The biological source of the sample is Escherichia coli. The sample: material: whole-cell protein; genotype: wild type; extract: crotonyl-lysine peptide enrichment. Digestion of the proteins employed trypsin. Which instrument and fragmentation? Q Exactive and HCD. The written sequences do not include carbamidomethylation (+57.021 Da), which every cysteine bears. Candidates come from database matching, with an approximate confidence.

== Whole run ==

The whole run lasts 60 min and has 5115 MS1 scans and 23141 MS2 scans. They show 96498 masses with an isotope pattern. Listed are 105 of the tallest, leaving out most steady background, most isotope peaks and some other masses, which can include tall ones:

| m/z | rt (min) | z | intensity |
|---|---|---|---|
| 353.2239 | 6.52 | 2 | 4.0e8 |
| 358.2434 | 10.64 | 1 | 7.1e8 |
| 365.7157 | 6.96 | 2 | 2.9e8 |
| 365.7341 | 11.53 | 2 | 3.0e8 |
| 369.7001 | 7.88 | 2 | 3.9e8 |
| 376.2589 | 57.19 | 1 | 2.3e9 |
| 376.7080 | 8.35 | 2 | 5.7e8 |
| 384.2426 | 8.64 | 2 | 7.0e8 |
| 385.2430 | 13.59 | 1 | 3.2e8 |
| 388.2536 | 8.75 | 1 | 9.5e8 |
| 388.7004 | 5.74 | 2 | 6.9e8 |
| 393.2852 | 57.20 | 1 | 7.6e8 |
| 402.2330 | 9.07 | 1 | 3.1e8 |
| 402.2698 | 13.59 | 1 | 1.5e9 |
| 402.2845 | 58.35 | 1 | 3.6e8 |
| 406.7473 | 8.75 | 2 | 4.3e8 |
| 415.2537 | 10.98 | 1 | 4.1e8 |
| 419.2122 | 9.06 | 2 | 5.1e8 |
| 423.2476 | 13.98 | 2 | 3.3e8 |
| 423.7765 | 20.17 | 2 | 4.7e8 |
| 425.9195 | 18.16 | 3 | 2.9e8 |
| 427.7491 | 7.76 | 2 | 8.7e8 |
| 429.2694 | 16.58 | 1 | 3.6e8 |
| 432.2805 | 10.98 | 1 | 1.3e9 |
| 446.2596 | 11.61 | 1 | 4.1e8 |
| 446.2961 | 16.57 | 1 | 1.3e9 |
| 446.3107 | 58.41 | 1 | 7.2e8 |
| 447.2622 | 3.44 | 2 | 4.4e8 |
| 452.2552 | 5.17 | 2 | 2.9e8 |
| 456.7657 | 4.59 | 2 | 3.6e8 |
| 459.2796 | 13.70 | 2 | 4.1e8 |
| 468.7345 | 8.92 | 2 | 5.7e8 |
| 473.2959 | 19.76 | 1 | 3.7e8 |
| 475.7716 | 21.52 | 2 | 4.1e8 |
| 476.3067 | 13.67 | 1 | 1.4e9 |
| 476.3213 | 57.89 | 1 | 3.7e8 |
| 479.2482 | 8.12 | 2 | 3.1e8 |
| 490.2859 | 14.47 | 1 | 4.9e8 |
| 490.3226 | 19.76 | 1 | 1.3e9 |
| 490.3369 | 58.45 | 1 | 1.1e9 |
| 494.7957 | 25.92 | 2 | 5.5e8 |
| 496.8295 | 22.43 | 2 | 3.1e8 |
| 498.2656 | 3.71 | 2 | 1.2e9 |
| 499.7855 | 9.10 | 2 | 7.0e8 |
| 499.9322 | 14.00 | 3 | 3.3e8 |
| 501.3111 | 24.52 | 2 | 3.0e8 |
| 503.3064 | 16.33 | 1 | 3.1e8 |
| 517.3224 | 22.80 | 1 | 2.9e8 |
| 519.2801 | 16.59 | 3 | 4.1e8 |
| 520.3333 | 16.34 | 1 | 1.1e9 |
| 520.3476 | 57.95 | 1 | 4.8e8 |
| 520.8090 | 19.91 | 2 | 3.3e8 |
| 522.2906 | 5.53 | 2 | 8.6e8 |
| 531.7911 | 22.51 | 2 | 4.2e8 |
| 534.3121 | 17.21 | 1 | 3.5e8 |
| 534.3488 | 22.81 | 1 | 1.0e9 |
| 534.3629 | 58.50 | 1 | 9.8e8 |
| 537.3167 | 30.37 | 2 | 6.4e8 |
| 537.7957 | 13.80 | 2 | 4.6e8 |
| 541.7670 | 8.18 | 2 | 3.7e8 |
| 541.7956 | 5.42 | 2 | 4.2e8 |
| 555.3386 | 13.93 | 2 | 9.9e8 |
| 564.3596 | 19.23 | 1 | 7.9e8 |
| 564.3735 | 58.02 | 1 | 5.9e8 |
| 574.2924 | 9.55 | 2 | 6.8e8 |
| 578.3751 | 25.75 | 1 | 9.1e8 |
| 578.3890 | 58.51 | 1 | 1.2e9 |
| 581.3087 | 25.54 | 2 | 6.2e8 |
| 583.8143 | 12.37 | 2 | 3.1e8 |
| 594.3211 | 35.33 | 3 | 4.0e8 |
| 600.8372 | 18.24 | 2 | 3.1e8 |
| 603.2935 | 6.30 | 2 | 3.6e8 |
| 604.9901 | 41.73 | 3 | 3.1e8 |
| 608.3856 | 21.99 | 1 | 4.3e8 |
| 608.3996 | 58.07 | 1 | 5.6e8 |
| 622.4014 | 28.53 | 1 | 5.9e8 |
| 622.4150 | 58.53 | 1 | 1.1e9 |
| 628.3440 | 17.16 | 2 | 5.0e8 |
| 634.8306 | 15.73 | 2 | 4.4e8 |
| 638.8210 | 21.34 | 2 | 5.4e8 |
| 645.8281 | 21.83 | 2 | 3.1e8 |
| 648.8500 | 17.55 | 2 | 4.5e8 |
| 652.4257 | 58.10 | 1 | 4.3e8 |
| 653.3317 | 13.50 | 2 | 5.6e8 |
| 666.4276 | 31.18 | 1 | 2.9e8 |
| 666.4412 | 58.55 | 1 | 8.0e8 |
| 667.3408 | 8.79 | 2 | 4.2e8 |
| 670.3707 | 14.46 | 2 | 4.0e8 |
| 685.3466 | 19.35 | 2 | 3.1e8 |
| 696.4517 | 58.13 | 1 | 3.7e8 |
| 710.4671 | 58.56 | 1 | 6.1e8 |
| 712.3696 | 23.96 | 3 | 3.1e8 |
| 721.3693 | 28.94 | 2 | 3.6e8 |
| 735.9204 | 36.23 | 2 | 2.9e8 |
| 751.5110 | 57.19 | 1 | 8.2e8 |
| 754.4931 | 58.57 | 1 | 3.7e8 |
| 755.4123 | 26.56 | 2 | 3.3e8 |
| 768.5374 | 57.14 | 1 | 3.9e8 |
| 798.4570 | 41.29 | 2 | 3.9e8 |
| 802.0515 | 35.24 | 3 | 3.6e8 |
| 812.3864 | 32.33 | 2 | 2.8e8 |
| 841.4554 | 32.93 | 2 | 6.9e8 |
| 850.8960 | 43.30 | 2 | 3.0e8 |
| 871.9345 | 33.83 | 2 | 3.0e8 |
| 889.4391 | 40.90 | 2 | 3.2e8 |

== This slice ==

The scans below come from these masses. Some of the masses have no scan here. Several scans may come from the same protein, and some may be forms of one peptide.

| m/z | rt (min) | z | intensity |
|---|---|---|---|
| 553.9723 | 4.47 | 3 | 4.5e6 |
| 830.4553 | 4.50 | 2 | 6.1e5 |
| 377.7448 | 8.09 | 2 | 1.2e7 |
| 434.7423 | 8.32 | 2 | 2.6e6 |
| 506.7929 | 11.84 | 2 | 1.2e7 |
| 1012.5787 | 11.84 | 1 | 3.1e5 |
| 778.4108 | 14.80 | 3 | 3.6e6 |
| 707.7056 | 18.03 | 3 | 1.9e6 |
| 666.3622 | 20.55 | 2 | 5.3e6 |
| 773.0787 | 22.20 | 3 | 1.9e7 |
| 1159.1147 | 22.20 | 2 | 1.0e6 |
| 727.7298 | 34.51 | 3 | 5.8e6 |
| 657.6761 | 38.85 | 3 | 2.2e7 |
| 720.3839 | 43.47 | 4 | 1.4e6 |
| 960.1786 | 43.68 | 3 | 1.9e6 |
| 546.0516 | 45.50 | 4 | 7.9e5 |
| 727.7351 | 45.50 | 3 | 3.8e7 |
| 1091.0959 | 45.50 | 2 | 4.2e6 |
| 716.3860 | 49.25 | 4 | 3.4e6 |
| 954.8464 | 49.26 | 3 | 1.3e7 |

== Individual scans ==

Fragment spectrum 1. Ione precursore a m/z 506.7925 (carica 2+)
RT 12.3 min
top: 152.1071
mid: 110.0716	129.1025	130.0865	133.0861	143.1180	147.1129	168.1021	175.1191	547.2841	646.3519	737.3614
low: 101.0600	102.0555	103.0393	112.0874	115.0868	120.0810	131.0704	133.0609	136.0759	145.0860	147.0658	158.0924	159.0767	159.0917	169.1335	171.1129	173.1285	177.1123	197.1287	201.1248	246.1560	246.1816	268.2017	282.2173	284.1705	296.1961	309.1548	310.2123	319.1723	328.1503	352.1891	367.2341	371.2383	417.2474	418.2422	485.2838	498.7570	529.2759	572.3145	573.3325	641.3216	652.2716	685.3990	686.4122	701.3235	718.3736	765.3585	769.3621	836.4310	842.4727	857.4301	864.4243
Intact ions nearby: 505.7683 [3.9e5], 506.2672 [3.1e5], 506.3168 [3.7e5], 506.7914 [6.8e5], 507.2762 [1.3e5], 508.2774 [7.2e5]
Candidate: GIK(+68.03)VEVSGR (prob. 0.99)
Interpreted peaks: 646.3519: y6, 547.2841: y5, 175.1191: y1, 143.1180: a2, 842.4727: y7, 367.2341: b3, 418.2422: y4, 158.0924: y1-NH3, 171.1129: b2, 319.1723: y3, 102.0555: imm. E, 112.0874: imm. R-NH3, 529.2759: y5-H2O

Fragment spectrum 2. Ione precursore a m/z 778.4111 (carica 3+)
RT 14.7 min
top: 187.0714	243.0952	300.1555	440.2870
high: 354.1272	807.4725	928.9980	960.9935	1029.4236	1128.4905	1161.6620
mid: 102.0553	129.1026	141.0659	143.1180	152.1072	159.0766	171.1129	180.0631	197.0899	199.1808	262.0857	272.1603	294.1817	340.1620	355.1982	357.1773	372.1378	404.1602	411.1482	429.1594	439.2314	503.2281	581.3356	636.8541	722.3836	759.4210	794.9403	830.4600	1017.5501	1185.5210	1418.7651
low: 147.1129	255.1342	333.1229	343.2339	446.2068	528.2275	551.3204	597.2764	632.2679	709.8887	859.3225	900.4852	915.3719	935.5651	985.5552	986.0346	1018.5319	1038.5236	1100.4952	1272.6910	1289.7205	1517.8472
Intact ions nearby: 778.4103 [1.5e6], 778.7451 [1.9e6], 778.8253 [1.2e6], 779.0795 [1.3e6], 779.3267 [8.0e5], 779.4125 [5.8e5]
Candidate: GEILGGM(+15.99)AAVEQPEKPAAQPK(+68.03)K (prob. 0.99)
Interpreted peaks: 300.1555: b3, 187.0714: b2, 440.2870: y3, 1161.6620: y10, 807.4725: y7, 960.9935: y18(2+), 928.9980: y18-CH4SO(2+), 159.0766: a2, 143.1180: internal-LG-CO, 171.1129: internal-LG, 272.1603: a3, 129.1026: y1-H2O, 294.1817: internal-PK(+68.03), 830.4600: y15(2+), 355.1982: internal-PEK, 1418.7651: y12, 357.1773: internal-VEQ, 794.9403: y14(2+), 636.8541: y11-NH3(2+), 581.3356: y10(2+), 759.4210: y13(2+), 262.0857: internal-GGM(+15.99), 102.0553: imm. E, 1272.6910: y11-NH3, 935.5651: y8, 333.1229: internal-GGM(+15.99)A, 709.8887: y12(2+), 1289.7205: y11, 147.1129: y1, 343.2339: y2, 551.3204: y4-NH3

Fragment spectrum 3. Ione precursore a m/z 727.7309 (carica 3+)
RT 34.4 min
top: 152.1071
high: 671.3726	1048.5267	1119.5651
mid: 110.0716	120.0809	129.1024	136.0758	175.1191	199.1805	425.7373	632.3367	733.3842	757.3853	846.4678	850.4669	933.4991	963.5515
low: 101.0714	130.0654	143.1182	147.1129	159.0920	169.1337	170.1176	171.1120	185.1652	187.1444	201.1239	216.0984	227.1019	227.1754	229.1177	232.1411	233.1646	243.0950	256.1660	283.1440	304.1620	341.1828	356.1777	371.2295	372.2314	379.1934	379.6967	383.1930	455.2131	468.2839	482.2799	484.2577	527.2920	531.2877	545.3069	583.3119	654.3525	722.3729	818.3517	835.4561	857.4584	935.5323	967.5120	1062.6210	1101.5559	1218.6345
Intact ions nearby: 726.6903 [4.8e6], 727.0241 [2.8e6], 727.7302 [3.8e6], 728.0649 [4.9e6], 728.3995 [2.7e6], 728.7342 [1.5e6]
Candidate: KPELDAK(+68.03)LVADSITSQLER (prob. 0.99)
Interpreted peaks: 1119.5651: y10, 1048.5267: y9, 850.4669: b7, 963.5515: b8, 733.3842: y6, 933.4991: y8, 175.1191: y1, 846.4678: y7, 425.7373: b7(2+), 632.3367: y5, 1062.6210: b9, 1218.6345: y11, 482.2799: b8(2+), 383.1930: internal-DAK(+68.03), 101.0714: imm. Q, 1101.5559: y10-H2O, 229.1177: internal-LD, 654.3525: b6, 227.1019: internal-PE, 216.0984: internal-SQ, 201.1239: internal-SI, 722.3729: internal-PELDAK(+68.03), 304.1620: y2, 468.2839: b4, 857.4584: y15(2+), 455.2131: internal-PELD, 171.1120: internal-VA, 143.1182: internal-VA-CO, 527.2920: y4-H2O, 545.3069: y4, 583.3119: b5

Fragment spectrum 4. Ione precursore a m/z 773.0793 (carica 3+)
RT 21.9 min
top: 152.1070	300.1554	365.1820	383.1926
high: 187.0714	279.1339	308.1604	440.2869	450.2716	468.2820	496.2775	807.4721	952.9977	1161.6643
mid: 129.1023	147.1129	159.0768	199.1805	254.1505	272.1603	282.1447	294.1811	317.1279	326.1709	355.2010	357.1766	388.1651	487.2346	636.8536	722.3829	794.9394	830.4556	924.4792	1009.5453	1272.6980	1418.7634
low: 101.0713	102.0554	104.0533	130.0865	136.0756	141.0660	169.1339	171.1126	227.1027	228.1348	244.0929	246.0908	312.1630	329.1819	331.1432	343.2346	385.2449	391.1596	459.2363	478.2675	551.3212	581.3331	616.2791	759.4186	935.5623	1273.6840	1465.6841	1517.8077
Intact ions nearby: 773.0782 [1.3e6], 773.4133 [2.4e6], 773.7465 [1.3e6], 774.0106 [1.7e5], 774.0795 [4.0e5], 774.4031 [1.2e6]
Relative to scan 2, this peptide measures about 16.00 Da lighter. Recurring here: scan 2's y7, y8, y10, y10(2+), y12, y13(2+), y14(2+) and y15(2+). Moved by the same mass, divided by the ion's charge: scan 2's y18(2+) to 952.9977.
Candidate: GEILGGMAAVEQPEKPAAQPK(+68.03)K (prob. 0.99)
Interpreted peaks: 300.1554: b3, 440.2869: y3, 187.0714: b2, 1161.6643: y10, 468.2820: y8(2+), 807.4721: y7, 952.9977: y18(2+), 272.1603: a3, 129.1023: y1-H2O, 159.0768: a2, 830.4556: y15(2+), 1418.7634: y12, 924.4792: y17(2+), 294.1811: internal-PK(+68.03), 357.1766: internal-VEQ, 1009.5453: y19(2+), 794.9394: y14(2+), 147.1129: y1, 636.8536: y11-NH3(2+), 317.1279: internal-GGMA, 1272.6980: y11-NH3, 282.1447: b3-H2O, 759.4186: y13(2+), 581.3331: y10(2+), 228.1348: internal-LGG, 227.1027: internal-PE, 171.1126: internal-LG, 101.0713: imm. Q, 246.0908: internal-GGM, 102.0554: imm. E, 104.0533: imm. M, 935.5623: y8, 343.2346: y2, 130.0865: y1-NH3, 331.1432: internal-GMAA, 551.3212: y4-NH3

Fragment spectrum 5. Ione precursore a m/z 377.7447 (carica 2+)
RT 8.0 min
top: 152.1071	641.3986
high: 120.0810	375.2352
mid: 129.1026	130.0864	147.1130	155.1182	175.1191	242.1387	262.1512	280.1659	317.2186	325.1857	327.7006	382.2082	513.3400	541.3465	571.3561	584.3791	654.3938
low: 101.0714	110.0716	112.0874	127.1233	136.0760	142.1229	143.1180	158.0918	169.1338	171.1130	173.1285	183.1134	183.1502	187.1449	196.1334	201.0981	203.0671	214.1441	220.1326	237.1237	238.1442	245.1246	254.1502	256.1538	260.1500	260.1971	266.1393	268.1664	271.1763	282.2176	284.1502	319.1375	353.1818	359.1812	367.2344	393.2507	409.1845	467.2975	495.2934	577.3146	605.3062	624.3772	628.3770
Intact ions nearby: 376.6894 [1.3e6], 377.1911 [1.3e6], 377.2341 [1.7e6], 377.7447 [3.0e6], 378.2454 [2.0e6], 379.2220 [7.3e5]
Candidate: LGAK(+68.03)GIK (prob. 0.95)
Interpreted peaks: 641.3986: y6, 317.2186: y3, 584.3791: y5, 147.1130: y1, 382.2082: internal-GAK(+68.03)G, 513.3400: y4, 325.1857: internal-GAK(+68.03), 129.1026: y1-H2O, 130.0864: y1-NH3, 171.1130: b2, 143.1180: a2, 467.2975: a5, 495.2934: b5, 367.2344: internal-K(+68.03)GI, 260.1971: y2, 624.3772: y6-NH3

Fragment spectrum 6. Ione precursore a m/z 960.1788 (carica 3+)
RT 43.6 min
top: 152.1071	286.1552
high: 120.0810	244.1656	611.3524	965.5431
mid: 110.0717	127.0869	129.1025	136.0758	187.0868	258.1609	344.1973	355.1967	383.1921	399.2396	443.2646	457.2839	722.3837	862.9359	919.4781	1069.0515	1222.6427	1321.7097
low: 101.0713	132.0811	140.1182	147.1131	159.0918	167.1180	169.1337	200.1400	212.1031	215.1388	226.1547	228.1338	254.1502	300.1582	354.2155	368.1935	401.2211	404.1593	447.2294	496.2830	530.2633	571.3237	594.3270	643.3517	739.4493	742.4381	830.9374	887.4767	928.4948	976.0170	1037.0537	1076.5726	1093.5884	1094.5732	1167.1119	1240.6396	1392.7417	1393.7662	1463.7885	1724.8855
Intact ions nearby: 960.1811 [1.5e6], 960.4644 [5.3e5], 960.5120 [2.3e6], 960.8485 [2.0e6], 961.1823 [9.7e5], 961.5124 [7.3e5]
Candidate: VWIFK(+68.03)GEILGGM(+15.99)AAVEQPEKPAAQPK (prob. 0.99)
Interpreted peaks: 286.1552: b2, 965.5431: y9, 611.3524: y6, 244.1656: y2, 120.0810: imm. F, 129.1025: y1-H2O, 258.1609: a2, 399.2396: b3, 344.1973: internal-FK(+68.03), 1222.6427: y11, 1069.0515: y21(2+), 1321.7097: y12, 355.1967: y3-NH3, 457.2839: internal-IFK(+68.03), 443.2646: y4, 919.4781: y18(2+), 862.9359: y17(2+), 383.1921: internal-K(+68.03)GE, 226.1547: y2-H2O, 101.0713: imm. Q, 830.9374: y17-CH4SO(2+), 1076.5726: y10-NH3, 147.1131: y1, 1392.7417: y13, 530.2633: internal-FK(+68.03)GE, 159.0918: imm. W, 368.1935: internal-PAAQ, 739.4493: y7, 1037.0537: y21-CH4SO(2+), 300.1582: internal-GEI, 887.4767: y18-CH4SO(2+), 976.0170: y19(2+), 354.2155: y3-H2O, 928.4948: b7, 228.1338: internal-LGG, 401.2211: internal-FK(+68.03)G, 594.3270: y6-NH3, 1463.7885: y14, 1167.1119: y22(2+), 254.1502: internal-K(+68.03)G, 1240.6396: y23(2+)

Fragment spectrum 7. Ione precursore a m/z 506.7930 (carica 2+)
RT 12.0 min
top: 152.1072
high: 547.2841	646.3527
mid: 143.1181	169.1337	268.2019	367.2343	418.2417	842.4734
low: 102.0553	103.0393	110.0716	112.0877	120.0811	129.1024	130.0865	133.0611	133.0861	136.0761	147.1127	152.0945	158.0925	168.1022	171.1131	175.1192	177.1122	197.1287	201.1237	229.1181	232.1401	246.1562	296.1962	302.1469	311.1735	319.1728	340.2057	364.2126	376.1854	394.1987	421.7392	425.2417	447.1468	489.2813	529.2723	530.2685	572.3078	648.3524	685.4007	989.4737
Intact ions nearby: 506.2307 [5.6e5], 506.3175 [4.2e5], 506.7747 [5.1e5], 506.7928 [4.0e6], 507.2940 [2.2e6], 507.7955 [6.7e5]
Same precursor as scan 1 and at about the same time. Shared peaks include that scan's b2, b3, y1, y3, y4, y5, y6 and y7.
Candidate: GIK(+68.03)VEVSGR (prob. 0.99)
Interpreted peaks: 646.3527: y6, 547.2841: y5, 143.1181: a2, 842.4734: y7, 367.2343: b3, 268.2019: internal-K(+68.03)V-CO, 418.2417: y4, 175.1192: y1, 319.1728: y3, 421.7392: y7(2+), 529.2723: y5-H2O, 296.1962: internal-K(+68.03)V, 171.1131: b2, 158.0925: y1-NH3, 229.1181: internal-VE, 201.1237: internal-VE-CO, 425.2417: internal-K(+68.03)VE, 302.1469: y3-NH3, 232.1401: y2, 112.0877: imm. R-NH3, 102.0553: imm. E

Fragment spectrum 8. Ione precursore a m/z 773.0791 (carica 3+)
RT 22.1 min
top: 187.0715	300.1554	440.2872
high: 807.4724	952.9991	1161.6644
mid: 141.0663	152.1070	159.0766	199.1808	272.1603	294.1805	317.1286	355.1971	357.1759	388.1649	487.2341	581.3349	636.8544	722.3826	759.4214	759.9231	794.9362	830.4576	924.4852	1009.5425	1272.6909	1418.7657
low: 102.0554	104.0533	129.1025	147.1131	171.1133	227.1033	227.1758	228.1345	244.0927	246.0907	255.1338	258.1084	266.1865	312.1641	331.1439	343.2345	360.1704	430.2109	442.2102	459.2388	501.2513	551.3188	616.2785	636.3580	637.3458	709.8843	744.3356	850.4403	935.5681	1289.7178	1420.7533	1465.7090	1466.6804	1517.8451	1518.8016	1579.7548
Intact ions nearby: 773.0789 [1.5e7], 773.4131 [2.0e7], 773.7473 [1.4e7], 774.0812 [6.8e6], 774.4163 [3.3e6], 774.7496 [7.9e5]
The same precursor as scan 4 and at about the same time. Shared peaks include that scan's y10(2+), y12, y13(2+), y14(2+), y15(2+), y17(2+), y18(2+) and y19(2+).
Candidate: GEILGGMAAVEQPEKPAAQPK(+68.03)K (prob. 0.99)
Interpreted peaks: 300.1554: b3, 440.2872: y3, 187.0715: b2, 1161.6644: y10, 952.9991: y18(2+), 807.4724: y7, 272.1603: a3, 159.0766: a2, 1418.7657: y12, 830.4576: y15(2+), 199.1808: internal-IL-CO, 1009.5425: y19(2+), 294.1805: internal-PK(+68.03), 355.1971: internal-PEK, 357.1759: internal-VEQ, 794.9362: y14(2+), 581.3349: y10(2+), 1272.6909: y11-NH3, 636.8544: y11-NH3(2+), 759.9231: y13(2+) iso1, 759.4214: y13(2+), 924.4852: y17(2+), 317.1286: internal-GGMA, 129.1025: y1-H2O, 343.2345: y2, 171.1133: internal-LG, 227.1033: internal-PE, 246.0907: internal-GGM, 709.8843: y12(2+), 551.3188: y4-NH3, 935.5681: y8, 1517.8451: y13, 104.0533: imm. M, 227.1758: internal-IL, 258.1084: internal-EQ, 228.1345: internal-LGG, 636.3580: y11-H2O(2+), 331.1439: internal-GMAA, 266.1865: internal-PK(+68.03)-CO, 1289.7178: y11, 102.0554: imm. E, 147.1131: y1

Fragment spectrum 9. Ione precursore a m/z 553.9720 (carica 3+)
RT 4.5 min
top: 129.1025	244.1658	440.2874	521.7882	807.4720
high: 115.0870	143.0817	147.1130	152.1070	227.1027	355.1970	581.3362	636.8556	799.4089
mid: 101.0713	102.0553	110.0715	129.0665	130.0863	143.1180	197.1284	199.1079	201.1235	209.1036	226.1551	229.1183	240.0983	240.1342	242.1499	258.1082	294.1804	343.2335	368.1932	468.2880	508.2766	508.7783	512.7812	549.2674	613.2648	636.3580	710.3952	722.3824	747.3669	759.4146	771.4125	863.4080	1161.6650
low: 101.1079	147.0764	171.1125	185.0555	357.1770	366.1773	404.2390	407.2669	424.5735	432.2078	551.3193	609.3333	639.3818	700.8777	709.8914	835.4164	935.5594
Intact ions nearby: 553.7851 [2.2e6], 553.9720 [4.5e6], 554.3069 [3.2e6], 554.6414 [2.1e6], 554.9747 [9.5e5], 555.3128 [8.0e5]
Against scan 8, this peptide measures about 657.32 Da lighter. The peaks in common include scan 8's y2, y3, y7, y8, y10, y10(2+), y12(2+) and y13(2+).
Candidate: AAVEQPEKPAAQPK(+68.03)K (prob. 0.90)
Interpreted peaks: 129.1025: y1-H2O, 807.4720: y7, 440.2874: y3, 581.3362: y10(2+), 115.0870: a2, 143.0817: b2, 636.8556: y11-NH3(2+), 147.1130: y1, 355.1970: internal-PEK, 242.1499: b3, 1161.6650: y10, 636.3580: y11-H2O(2+), 101.0713: imm. Q, 240.1342: internal-PAA, 343.2335: y2, 468.2880: y8(2+), 368.1932: internal-PAAQ, 130.0863: y1-NH3, 759.4146: y13(2+), 102.0553: imm. E, 700.8777: y12-H2O(2+), 357.1770: internal-VEQ, 101.1079: imm. K, 551.3193: y4-NH3, 404.2390: y7(2+), 935.5594: y8, 639.3818: y5, 709.8914: y12(2+)

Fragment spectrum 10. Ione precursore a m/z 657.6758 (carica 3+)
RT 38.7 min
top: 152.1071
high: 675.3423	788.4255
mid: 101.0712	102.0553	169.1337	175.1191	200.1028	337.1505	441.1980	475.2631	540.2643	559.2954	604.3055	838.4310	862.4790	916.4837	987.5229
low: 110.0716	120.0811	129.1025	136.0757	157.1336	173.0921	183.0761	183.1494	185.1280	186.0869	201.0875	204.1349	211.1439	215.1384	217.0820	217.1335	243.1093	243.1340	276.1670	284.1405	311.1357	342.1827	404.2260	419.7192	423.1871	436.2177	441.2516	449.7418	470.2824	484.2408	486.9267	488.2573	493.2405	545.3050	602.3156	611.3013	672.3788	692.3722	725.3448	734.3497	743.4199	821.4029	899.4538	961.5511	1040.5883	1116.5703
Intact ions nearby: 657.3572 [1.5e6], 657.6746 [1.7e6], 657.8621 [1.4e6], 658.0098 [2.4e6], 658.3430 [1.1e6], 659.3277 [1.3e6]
Candidate: unidentified

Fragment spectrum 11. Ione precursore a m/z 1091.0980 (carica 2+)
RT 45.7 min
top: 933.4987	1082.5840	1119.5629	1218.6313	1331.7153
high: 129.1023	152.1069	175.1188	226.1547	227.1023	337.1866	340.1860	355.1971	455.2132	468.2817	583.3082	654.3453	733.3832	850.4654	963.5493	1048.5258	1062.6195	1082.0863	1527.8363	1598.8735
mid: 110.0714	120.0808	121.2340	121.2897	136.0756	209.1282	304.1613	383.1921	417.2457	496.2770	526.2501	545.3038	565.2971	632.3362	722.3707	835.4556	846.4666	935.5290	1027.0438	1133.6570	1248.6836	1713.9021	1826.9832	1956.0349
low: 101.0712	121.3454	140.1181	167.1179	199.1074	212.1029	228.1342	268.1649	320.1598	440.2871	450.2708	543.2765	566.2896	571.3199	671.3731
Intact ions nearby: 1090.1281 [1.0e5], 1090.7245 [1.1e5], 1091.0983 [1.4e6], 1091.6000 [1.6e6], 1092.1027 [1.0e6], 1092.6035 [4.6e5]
The same neutral mass as scan 3, in a different charge state, but 11 min later. The peaks in common include that scan's y4, y5, y6, y7, y8, y9, y10 and y11.
Candidate: KPELDAK(+68.03)LVADSITSQLER (prob. 0.90)
Interpreted peaks: 1119.5629: y10, 1218.6313: y11, 933.4987: y8, 1082.5840: precursor-NH3(2+), 1331.7153: y12, 226.1547: b2, 583.3082: b5, 175.1188: y1, 337.1866: b3-H2O, 850.4654: b7, 1082.0863: precursor-H2O(2+), 1048.5258: y9, 963.5493: b8, 468.2817: b4, 455.2132: internal-PELD, 1598.8735: y14, 227.1023: internal-PE, 1062.6195: b9, 355.1971: b3, 340.1860: internal-PEL, 654.3453: b6, 1527.8363: y13, 733.3832: y6, 1713.9021: y15, 722.3707: internal-PELDAK(+68.03), 632.3362: y5, 209.1282: b2-NH3, 1248.6836: b11, 383.1921: internal-DAK(+68.03), 1826.9832: y16, 565.2971: b5-H2O, 526.2501: internal-PELDA, 417.2457: y3, 496.2770: internal-LDAK(+68.03), 304.1613: y2, 1133.6570: b10, 1027.0438: y18(2+), 846.4666: y7, 545.3038: y4, 1956.0349: y17, 199.1074: internal-PE-CO, 450.2708: b4-H2O, 268.1649: internal-AK(+68.03), 101.0712: imm. Q, 440.2871: a4

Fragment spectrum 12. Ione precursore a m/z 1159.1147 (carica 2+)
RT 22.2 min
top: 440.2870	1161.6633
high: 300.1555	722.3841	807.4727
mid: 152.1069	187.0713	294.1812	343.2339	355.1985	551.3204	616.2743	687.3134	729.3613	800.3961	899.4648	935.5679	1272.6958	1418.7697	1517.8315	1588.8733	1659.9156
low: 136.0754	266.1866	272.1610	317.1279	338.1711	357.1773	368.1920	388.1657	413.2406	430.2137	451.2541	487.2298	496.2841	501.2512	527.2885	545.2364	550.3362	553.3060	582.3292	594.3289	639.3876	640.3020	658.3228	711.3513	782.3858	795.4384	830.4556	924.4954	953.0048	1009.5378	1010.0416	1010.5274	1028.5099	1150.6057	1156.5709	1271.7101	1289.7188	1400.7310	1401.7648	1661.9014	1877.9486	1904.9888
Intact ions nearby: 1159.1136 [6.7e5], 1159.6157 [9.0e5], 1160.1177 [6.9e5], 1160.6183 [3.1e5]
The same neutral mass as scan 8, at another charge and at about the same time. Recurring here: scan 8's y10, y11, y12, y13, y15(2+), y17(2+), y18(2+) and y19(2+).
Candidate: GEILGGMAAVEQPEKPAAQPK(+68.03)K (prob. 0.99)
Interpreted peaks: 440.2870: y3, 1161.6633: y10, 807.4727: y7, 300.1555: b3, 1418.7697: y12, 294.1812: internal-PK(+68.03), 1588.8733: y14, 1272.6958: y11-NH3, 1517.8315: y13, 800.3961: b9, 729.3613: b8, 187.0713: b2, 1659.9156: y15, 355.1985: internal-PEK, 935.5679: y8, 551.3204: y4-NH3, 343.2339: y2, 899.4648: b10, 658.3228: b7, 266.1866: internal-PK(+68.03)-CO, 1904.9888: y18, 272.1610: a3, 1289.7188: y11, 1010.0416: y19(2+) iso1, 357.1773: internal-VEQ, 1877.9486: b19, 527.2885: b6, 550.3362: y4-H2O, 368.1920: internal-PAAQ, 782.3858: b9-H2O, 1156.5709: b12, 953.0048: y18(2+), 639.3876: y5, 830.4556: y15(2+), 1009.5378: y19(2+), 1150.6057: precursor-NH3(2+), 594.3289: internal-PEKPAA, 1028.5099: b11, 711.3513: b8-H2O, 924.4954: y17(2+), 413.2406: b4, 317.1279: internal-GGMA, 1271.7101: y11-H2O

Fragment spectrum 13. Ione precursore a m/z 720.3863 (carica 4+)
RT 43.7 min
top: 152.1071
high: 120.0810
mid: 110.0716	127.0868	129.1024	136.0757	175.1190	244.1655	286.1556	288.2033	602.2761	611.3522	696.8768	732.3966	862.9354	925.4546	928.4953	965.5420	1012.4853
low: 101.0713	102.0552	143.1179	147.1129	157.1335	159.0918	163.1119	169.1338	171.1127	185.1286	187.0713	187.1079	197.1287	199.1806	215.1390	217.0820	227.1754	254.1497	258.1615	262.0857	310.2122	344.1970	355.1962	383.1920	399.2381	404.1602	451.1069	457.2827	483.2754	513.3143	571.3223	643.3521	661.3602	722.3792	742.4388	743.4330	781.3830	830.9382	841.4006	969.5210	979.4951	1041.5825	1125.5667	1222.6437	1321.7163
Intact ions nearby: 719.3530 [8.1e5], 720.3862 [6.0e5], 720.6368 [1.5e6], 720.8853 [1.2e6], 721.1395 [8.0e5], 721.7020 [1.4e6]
The same neutral mass as scan 6, in a different charge state and at about the same time. The peaks in common include that scan's b7, y1, y2, y6, y9, y11, y12 and y17(2+).
Candidate: VWIFK(+68.03)GEILGGM(+15.99)AAVEQPEKPAAQPK (prob. 0.99)
Interpreted peaks: 120.0810: imm. F, 129.1024: y1-H2O, 965.5420: y9, 244.1655: y2, 286.1556: b2, 611.3522: y6, 732.3966: y14(2+), 928.4953: b7, 862.9354: y17(2+), 696.8768: y13(2+), 830.9382: y17-CH4SO(2+), 258.1615: a2, 101.0713: imm. Q, 159.0918: imm. W, 661.3602: y12(2+), 102.0552: imm. E, 1222.6437: y11, 147.1129: y1, 262.0857: internal-GGM(+15.99), 383.1920: internal-K(+68.03)GE, 399.2381: b3, 355.1962: y3-NH3, 457.2827: internal-IFK(+68.03), 1041.5825: b8, 1321.7163: y12, 483.2754: y9(2+)

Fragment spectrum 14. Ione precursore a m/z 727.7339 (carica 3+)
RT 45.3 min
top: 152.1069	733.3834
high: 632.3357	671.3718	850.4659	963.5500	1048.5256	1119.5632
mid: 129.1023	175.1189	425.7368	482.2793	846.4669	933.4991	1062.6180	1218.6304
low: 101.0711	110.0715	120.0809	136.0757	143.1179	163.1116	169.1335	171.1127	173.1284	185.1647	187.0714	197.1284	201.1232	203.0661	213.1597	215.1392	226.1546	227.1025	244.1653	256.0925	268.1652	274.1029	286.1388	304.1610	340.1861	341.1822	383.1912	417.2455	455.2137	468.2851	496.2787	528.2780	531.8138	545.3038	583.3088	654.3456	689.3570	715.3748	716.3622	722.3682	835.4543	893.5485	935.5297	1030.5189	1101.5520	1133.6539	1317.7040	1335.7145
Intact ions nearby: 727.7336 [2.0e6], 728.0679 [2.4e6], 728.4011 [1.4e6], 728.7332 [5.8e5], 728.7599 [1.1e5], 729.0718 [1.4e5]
The same neutral mass as scan 11, in a different charge state and at about the same time. Recurring here: scan 11's y4, y5, y6, y7, y8, y9, y10 and y11.
Candidate: KPELDAK(+68.03)LVADSITSQLER (prob. 0.99)
Interpreted peaks: 733.3834: y6, 850.4659: b7, 963.5500: b8, 1119.5632: y10, 1048.5256: y9, 632.3357: y5, 933.4991: y8, 175.1189: y1, 425.7368: b7(2+), 846.4669: y7, 482.2793: b8(2+), 1062.6180: b9, 1218.6304: y11, 304.1610: y2, 417.2455: y3, 171.1127: internal-VA, 545.3038: y4, 143.1179: internal-VA-CO, 1101.5520: y10-H2O, 173.1284: internal-SI-CO, 185.1647: internal-LV-CO, 654.3456: b6, 274.1029: internal-ADS, 256.0925: internal-ADS-H2O, 722.3682: internal-PELDAK(+68.03), 468.2851: b4, 383.1912: internal-DAK(+68.03), 1317.7040: b12-H2O, 203.0661: internal-DS, 455.2137: internal-PELD, 268.1652: internal-AK(+68.03), 531.8138: b9(2+), 226.1546: b2, 583.3088: b5, 213.1597: internal-LV, 496.2787: internal-LDAK(+68.03), 1133.6539: b10, 1030.5189: y9-H2O, 286.1388: internal-VAD, 101.0711: imm. Q, 716.3622: y6-NH3, 715.3748: y6-H2O, 197.1284: internal-IT-H2O, 187.0714: internal-DA, 227.1025: internal-PE, 215.1392: internal-IT, 340.1861: internal-PEL, 1335.7145: b12, 201.1232: internal-SI, 528.2780: y4-NH3

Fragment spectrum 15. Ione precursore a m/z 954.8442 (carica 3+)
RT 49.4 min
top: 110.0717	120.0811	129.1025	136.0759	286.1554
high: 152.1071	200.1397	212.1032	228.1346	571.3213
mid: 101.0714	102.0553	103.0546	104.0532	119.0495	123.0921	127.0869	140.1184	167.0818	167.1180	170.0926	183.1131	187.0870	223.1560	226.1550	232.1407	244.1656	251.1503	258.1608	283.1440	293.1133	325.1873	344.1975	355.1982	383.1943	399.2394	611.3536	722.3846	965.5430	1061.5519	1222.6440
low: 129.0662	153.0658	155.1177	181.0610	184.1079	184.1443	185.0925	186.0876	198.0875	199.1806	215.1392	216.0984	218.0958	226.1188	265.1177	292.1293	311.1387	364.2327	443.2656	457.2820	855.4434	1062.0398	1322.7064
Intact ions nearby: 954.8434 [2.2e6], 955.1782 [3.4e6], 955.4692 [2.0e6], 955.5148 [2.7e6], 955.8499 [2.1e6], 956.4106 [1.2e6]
Relative to scan 6, this peptide measures about 16.00 Da lighter. Recurring here: that scan's b2, b3, y2, y4, y6, y9 and y11.
Candidate: VWIFK(+68.03)GEILGGMAAVEQPEKPAAQPK (prob. 0.90)
Interpreted peaks: 120.0811: imm. F, 129.1025: y1-H2O, 286.1554: b2, 228.1346: internal-LGG, 101.0714: imm. Q, 244.1656: y2, 965.5430: y9, 611.3536: y6, 258.1608: a2, 104.0532: imm. M, 226.1550: y2-H2O, 399.2394: b3, 102.0553: imm. E, 1222.6440: y11, 355.1982: y3-NH3, 383.1943: internal-K(+68.03)GE, 457.2820: internal-IFK(+68.03), 443.2656: y4

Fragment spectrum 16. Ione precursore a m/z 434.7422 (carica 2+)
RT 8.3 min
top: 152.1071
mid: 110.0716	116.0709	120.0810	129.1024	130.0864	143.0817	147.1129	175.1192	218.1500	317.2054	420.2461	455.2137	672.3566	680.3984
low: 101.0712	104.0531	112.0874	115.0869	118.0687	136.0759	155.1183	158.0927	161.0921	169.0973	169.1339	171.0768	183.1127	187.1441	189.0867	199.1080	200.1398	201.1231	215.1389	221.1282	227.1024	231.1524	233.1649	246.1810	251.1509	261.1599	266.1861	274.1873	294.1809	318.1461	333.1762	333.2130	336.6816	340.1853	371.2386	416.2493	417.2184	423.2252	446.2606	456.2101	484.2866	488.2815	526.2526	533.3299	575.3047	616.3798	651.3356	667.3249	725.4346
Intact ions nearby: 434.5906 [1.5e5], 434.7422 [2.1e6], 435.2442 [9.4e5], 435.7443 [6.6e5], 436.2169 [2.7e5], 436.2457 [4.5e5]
Candidate: K(+68.03)PELDAK (prob. 0.99)
Interpreted peaks: 129.1024: y1-H2O, 218.1500: y2, 672.3566: y6, 147.1129: y1, 455.2137: internal-PELD, 130.0864: y1-NH3, 169.1339: a1, 294.1809: b2, 651.3356: b5, 446.2606: y4, 201.1231: y2-NH3, 423.2252: b3, 575.3047: y5, 200.1398: y2-H2O, 333.1762: y3, 266.1861: a2, 336.6816: y6(2+), 526.2526: internal-PELDA, 340.1853: internal-PEL

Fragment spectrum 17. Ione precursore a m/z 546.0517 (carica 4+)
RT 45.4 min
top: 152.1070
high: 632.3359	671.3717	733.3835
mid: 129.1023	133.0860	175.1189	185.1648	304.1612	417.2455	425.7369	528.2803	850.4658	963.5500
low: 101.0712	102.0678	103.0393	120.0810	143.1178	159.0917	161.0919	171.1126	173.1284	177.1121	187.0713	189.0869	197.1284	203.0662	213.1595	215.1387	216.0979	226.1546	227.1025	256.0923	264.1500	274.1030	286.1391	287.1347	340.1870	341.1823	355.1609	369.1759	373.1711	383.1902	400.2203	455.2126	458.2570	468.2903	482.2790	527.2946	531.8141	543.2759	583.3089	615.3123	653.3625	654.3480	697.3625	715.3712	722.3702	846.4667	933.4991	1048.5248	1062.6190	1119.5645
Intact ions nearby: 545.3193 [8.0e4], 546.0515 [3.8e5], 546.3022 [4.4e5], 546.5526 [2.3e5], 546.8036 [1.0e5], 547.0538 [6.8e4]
Same neutral mass as scan 14, in a different charge state and at about the same time. The peaks in common include that scan's y2, y3, y5, y6, y7, y8, y9 and y10.
Candidate: KPELDAK(+68.03)LVADSITSQLER (prob. 0.99)
Interpreted peaks: 733.3835: y6, 632.3359: y5, 850.4658: b7, 175.1189: y1, 417.2455: y3, 963.5500: b8, 185.1648: internal-LV-CO, 304.1612: y2, 528.2803: y4-NH3, 425.7369: b7(2+), 654.3480: b6, 274.1030: internal-ADS, 527.2946: y4-H2O, 1119.5645: y10, 482.2790: b8(2+), 213.1595: internal-LV, 143.1178: internal-VA-CO, 171.1126: internal-VA, 933.4991: y8, 256.0923: internal-ADS-H2O, 1048.5248: y9, 216.0979: internal-SQ, 203.0662: internal-DS, 583.3089: b5, 1062.6190: b9, 187.0713: internal-DA, 846.4667: y7, 286.1391: internal-VAD, 101.0712: imm. Q, 373.1711: internal-VADS, 455.2126: internal-PELD, 161.0919: internal-TS-CO, 226.1546: b2, 531.8141: b9(2+), 189.0869: internal-TS, 264.1500: y4-H2O(2+), 383.1902: internal-DAK(+68.03), 215.1387: internal-IT, 722.3702: internal-PELDAK(+68.03), 197.1284: internal-IT-H2O, 287.1347: y2-NH3, 715.3712: y6-H2O, 400.2203: y3-NH3, 340.1870: internal-PEL, 615.3123: y5-NH3, 227.1025: internal-PE

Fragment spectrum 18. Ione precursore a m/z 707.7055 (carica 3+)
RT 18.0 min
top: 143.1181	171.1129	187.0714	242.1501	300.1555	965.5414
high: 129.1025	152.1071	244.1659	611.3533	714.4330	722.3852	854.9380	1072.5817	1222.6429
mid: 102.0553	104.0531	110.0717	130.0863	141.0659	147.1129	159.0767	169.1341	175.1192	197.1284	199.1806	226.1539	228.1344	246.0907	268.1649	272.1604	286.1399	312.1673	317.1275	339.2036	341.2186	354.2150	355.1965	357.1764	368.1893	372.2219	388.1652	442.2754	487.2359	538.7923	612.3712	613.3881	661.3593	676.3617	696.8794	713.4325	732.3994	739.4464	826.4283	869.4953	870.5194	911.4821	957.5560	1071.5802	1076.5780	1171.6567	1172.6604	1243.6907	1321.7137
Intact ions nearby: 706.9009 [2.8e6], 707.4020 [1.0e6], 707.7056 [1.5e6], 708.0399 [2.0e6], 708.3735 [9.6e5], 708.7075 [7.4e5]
Against scan 12, the neutral mass is about 196.12 Da lighter. Shared peaks include that scan's b2 and b3. Moved by the same mass: that scan's y2 to 147.1129 (y1 here), y3 to 244.1659 (y2 here), y7 to 611.3533 (y6 here), y8 to 739.4464 (y7 here), y10 to 965.5414 (y9 here).
Candidate: GEILGGMAAVEQPEKPAAQPK (prob. 0.99)
Interpreted peaks: 300.1555: b3, 171.1129: internal-LG, 187.0714: b2, 242.1501: internal-AAV, 965.5414: y9, 143.1181: internal-LG-CO, 244.1659: y2, 854.9380: y17(2+), 611.3533: y6, 1222.6429: y11, 129.1025: y1-H2O, 272.1604: a3, 228.1344: internal-LGG, 159.0767: a2, 696.8794: y13(2+), 341.2186: internal-ILGG, 147.1129: y1, 355.1965: y3-NH3, 911.4821: y18(2+), 357.1764: internal-VEQ, 732.3994: y14(2+), 354.2150: y3-H2O, 1076.5780: y10-NH3, 317.1275: internal-GGMA, 104.0531: imm. M, 1321.7137: y12, 661.3593: y12(2+), 372.2219: y3, 226.1539: y2-H2O, 538.7923: y10-NH3(2+), 246.0907: internal-GGM, 739.4464: y7, 826.4283: y16(2+), 130.0863: y1-NH3, 102.0553: imm. E

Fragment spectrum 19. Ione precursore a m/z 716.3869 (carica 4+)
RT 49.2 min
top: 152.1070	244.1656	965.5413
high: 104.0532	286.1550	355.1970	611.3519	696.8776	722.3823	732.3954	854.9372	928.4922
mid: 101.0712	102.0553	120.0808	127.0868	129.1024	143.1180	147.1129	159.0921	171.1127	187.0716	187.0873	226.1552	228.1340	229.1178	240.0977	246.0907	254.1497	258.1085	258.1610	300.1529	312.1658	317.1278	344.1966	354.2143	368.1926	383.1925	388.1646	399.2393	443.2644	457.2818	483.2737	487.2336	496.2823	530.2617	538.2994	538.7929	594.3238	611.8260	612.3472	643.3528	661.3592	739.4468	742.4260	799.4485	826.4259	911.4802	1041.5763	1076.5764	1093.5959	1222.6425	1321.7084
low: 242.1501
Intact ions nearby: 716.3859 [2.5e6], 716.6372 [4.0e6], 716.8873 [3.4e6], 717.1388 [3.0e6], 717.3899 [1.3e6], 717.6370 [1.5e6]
Same neutral mass as scan 15, in a different charge state and at about the same time. Recurring here: scan 15's b2, b3, y2, y4, y6, y9 and y11.
Candidate: VWIFK(+68.03)GEILGGMAAVEQPEKPAAQPK (prob. 0.99)
Interpreted peaks: 965.5413: y9, 244.1656: y2, 286.1550: b2, 854.9372: y17(2+), 611.3519: y6, 104.0532: imm. M, 928.4922: b7, 732.3954: y14(2+), 696.8776: y13(2+), 355.1970: y3-NH3, 661.3592: y12(2+), 1222.6425: y11, 129.1024: y1-H2O, 742.4260: b5, 399.2393: b3, 1041.5763: b8, 344.1966: internal-FK(+68.03), 538.7929: y10-NH3(2+), 383.1925: internal-K(+68.03)GE, 258.1610: a2, 483.2737: y9(2+), 171.1127: internal-LG, 530.2617: internal-FK(+68.03)GE, 120.0808: imm. F, 246.0907: internal-GGM, 317.1278: internal-GGMA, 1076.5764: y10-NH3, 826.4259: y16(2+), 187.0716: internal-GE, 911.4802: y18(2+), 611.8260: y11(2+), 226.1552: y2-H2O, 457.2818: internal-IFK(+68.03), 594.3238: y6-NH3, 354.2143: y3-H2O, 739.4468: y7, 143.1180: internal-LG-CO, 368.1926: internal-PAAQ, 258.1085: internal-EQ, 228.1340: internal-LGG, 538.2994: y10-H2O(2+), 799.4485: b6, 254.1497: internal-K(+68.03)G, 1321.7084: y12, 443.2644: y4, 102.0553: imm. E, 101.0712: imm. Q, 159.0921: imm. W, 300.1529: internal-GEI, 147.1129: y1, 229.1178: internal-VE, 1093.5959: y10, 240.0977: internal-EQ-H2O, 242.1501: internal-AAV

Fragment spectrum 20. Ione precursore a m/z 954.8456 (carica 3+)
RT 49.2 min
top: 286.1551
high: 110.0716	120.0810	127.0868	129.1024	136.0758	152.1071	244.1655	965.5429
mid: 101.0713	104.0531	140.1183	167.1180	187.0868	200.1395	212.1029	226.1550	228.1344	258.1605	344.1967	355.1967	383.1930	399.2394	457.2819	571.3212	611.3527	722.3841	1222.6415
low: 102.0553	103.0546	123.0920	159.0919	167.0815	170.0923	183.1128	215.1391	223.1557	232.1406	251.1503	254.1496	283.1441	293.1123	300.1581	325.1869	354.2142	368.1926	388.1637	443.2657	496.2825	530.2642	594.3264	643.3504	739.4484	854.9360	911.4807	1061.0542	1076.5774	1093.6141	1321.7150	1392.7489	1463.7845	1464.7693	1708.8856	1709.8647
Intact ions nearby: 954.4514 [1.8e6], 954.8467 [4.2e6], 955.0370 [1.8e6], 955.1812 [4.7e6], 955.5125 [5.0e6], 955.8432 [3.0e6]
The same neutral mass as scan 19, in a different charge state and at about the same time. Shared peaks include scan 19's y4, y6, y7, y9, y11, y12, y17(2+) and y18(2+).
Candidate: VWIFK(+68.03)GEILGGMAAVEQPEKPAAQPK (prob. 0.99)
Interpreted peaks: 286.1551: b2, 120.0810: imm. F, 129.1024: y1-H2O, 965.5429: y9, 244.1655: y2, 611.3527: y6, 258.1605: a2, 399.2394: b3, 344.1967: internal-FK(+68.03), 228.1344: internal-LGG, 101.0713: imm. Q, 1222.6415: y11, 355.1967: y3-NH3, 226.1550: y2-H2O, 383.1930: internal-K(+68.03)GE, 104.0531: imm. M, 457.2819: internal-IFK(+68.03), 443.2657: y4, 854.9360: y17(2+), 1061.0542: y21(2+), 1076.5774: y10-NH3, 911.4807: y18(2+), 530.2642: internal-FK(+68.03)GE, 368.1926: internal-PAAQ, 1321.7150: y12, 1392.7489: y13, 300.1581: internal-GEI, 254.1496: internal-K(+68.03)G, 102.0553: imm. E, 739.4484: y7, 159.0919: imm. W, 1708.8856: y17, 594.3264: y6-NH3, 1463.7845: y14, 354.2142: y3-H2O

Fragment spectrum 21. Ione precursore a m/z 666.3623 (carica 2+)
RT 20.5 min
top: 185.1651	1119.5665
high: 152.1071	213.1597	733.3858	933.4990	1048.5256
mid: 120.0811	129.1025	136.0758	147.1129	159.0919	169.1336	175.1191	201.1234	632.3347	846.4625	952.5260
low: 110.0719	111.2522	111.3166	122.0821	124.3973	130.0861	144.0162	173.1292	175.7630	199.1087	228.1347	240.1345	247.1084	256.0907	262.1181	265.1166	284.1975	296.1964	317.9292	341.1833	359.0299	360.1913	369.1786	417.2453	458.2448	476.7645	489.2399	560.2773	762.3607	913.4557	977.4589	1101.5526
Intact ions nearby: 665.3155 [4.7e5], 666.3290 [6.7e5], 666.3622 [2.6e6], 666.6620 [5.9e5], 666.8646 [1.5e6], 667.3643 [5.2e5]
Relative to scan 3, the neutral mass is about 849.46 Da lighter. The peaks in common include that scan's y1, y5, y6, y7, y8, y9 and y10. Shifted by that mass: scan 3's b9 to 213.1597 (b2 here).
Candidate: LVADSITSQLER (prob. 0.99)
Interpreted peaks: 185.1651: a2, 1119.5665: y10, 733.3858: y6, 213.1597: b2, 1048.5256: y9, 933.4990: y8, 175.1191: y1, 632.3347: y5, 201.1234: internal-SI, 846.4625: y7, 173.1292: internal-SI-CO, 1101.5526: y10-H2O, 417.2453: y3, 284.1975: b3, 458.2448: y8-H2O(2+)

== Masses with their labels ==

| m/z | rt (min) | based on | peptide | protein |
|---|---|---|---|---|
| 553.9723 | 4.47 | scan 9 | AAVEQPEKPAAQPK(+68.03)K | rpsC |
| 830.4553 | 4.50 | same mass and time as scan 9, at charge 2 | AAVEQPEKPAAQPK(+68.03)K | rpsC |
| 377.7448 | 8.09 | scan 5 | LGAK(+68.03)GIK | rpsC |
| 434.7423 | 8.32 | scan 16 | K(+68.03)PELDAK | rpsC |
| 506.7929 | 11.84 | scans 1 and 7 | GIK(+68.03)VEVSGR | rpsC |
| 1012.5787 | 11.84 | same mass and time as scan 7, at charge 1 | GIK(+68.03)VEVSGR | rpsC |
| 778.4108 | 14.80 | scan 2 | GEILGGM(+15.99)AAVEQPEKPAAQPK(+68.03)K | rpsC |
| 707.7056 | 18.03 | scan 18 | GEILGGMAAVEQPEKPAAQPK | rpsC |
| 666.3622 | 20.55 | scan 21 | LVADSITSQLER | rpsC |
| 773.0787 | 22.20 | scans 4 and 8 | GEILGGMAAVEQPEKPAAQPK(+68.03)K | rpsC |
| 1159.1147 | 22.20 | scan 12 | GEILGGMAAVEQPEKPAAQPK(+68.03)K | rpsC |
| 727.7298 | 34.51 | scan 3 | KPELDAK(+68.03)LVADSITSQLER | rpsC |
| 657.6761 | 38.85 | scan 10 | unknown | - |
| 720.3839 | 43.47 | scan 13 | VWIFK(+68.03)GEILGGM(+15.99)AAVEQPEKPAAQPK | rpsC |
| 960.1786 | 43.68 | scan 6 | VWIFK(+68.03)GEILGGM(+15.99)AAVEQPEKPAAQPK | rpsC |
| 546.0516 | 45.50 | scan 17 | KPELDAK(+68.03)LVADSITSQLER | rpsC |
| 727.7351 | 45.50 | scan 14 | KPELDAK(+68.03)LVADSITSQLER | rpsC |
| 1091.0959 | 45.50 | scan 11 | KPELDAK(+68.03)LVADSITSQLER | rpsC |
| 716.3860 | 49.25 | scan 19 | VWIFK(+68.03)GEILGGMAAVEQPEKPAAQPK | rpsC |
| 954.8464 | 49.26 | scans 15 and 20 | VWIFK(+68.03)GEILGGMAAVEQPEKPAAQPK | rpsC |

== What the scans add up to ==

- Scans 1, 2, 3, 4, 5, 6, 7, 8, 9, 11, 12, 13, 14, 15, 16, 17, 18, 19, 20 and 21: 9 peptides of Small ribosomal subunit protein uS3 (rpsC, P0A7V5). These scans cover residues 108-126, 144-156 and 200-226 of its 233 residues.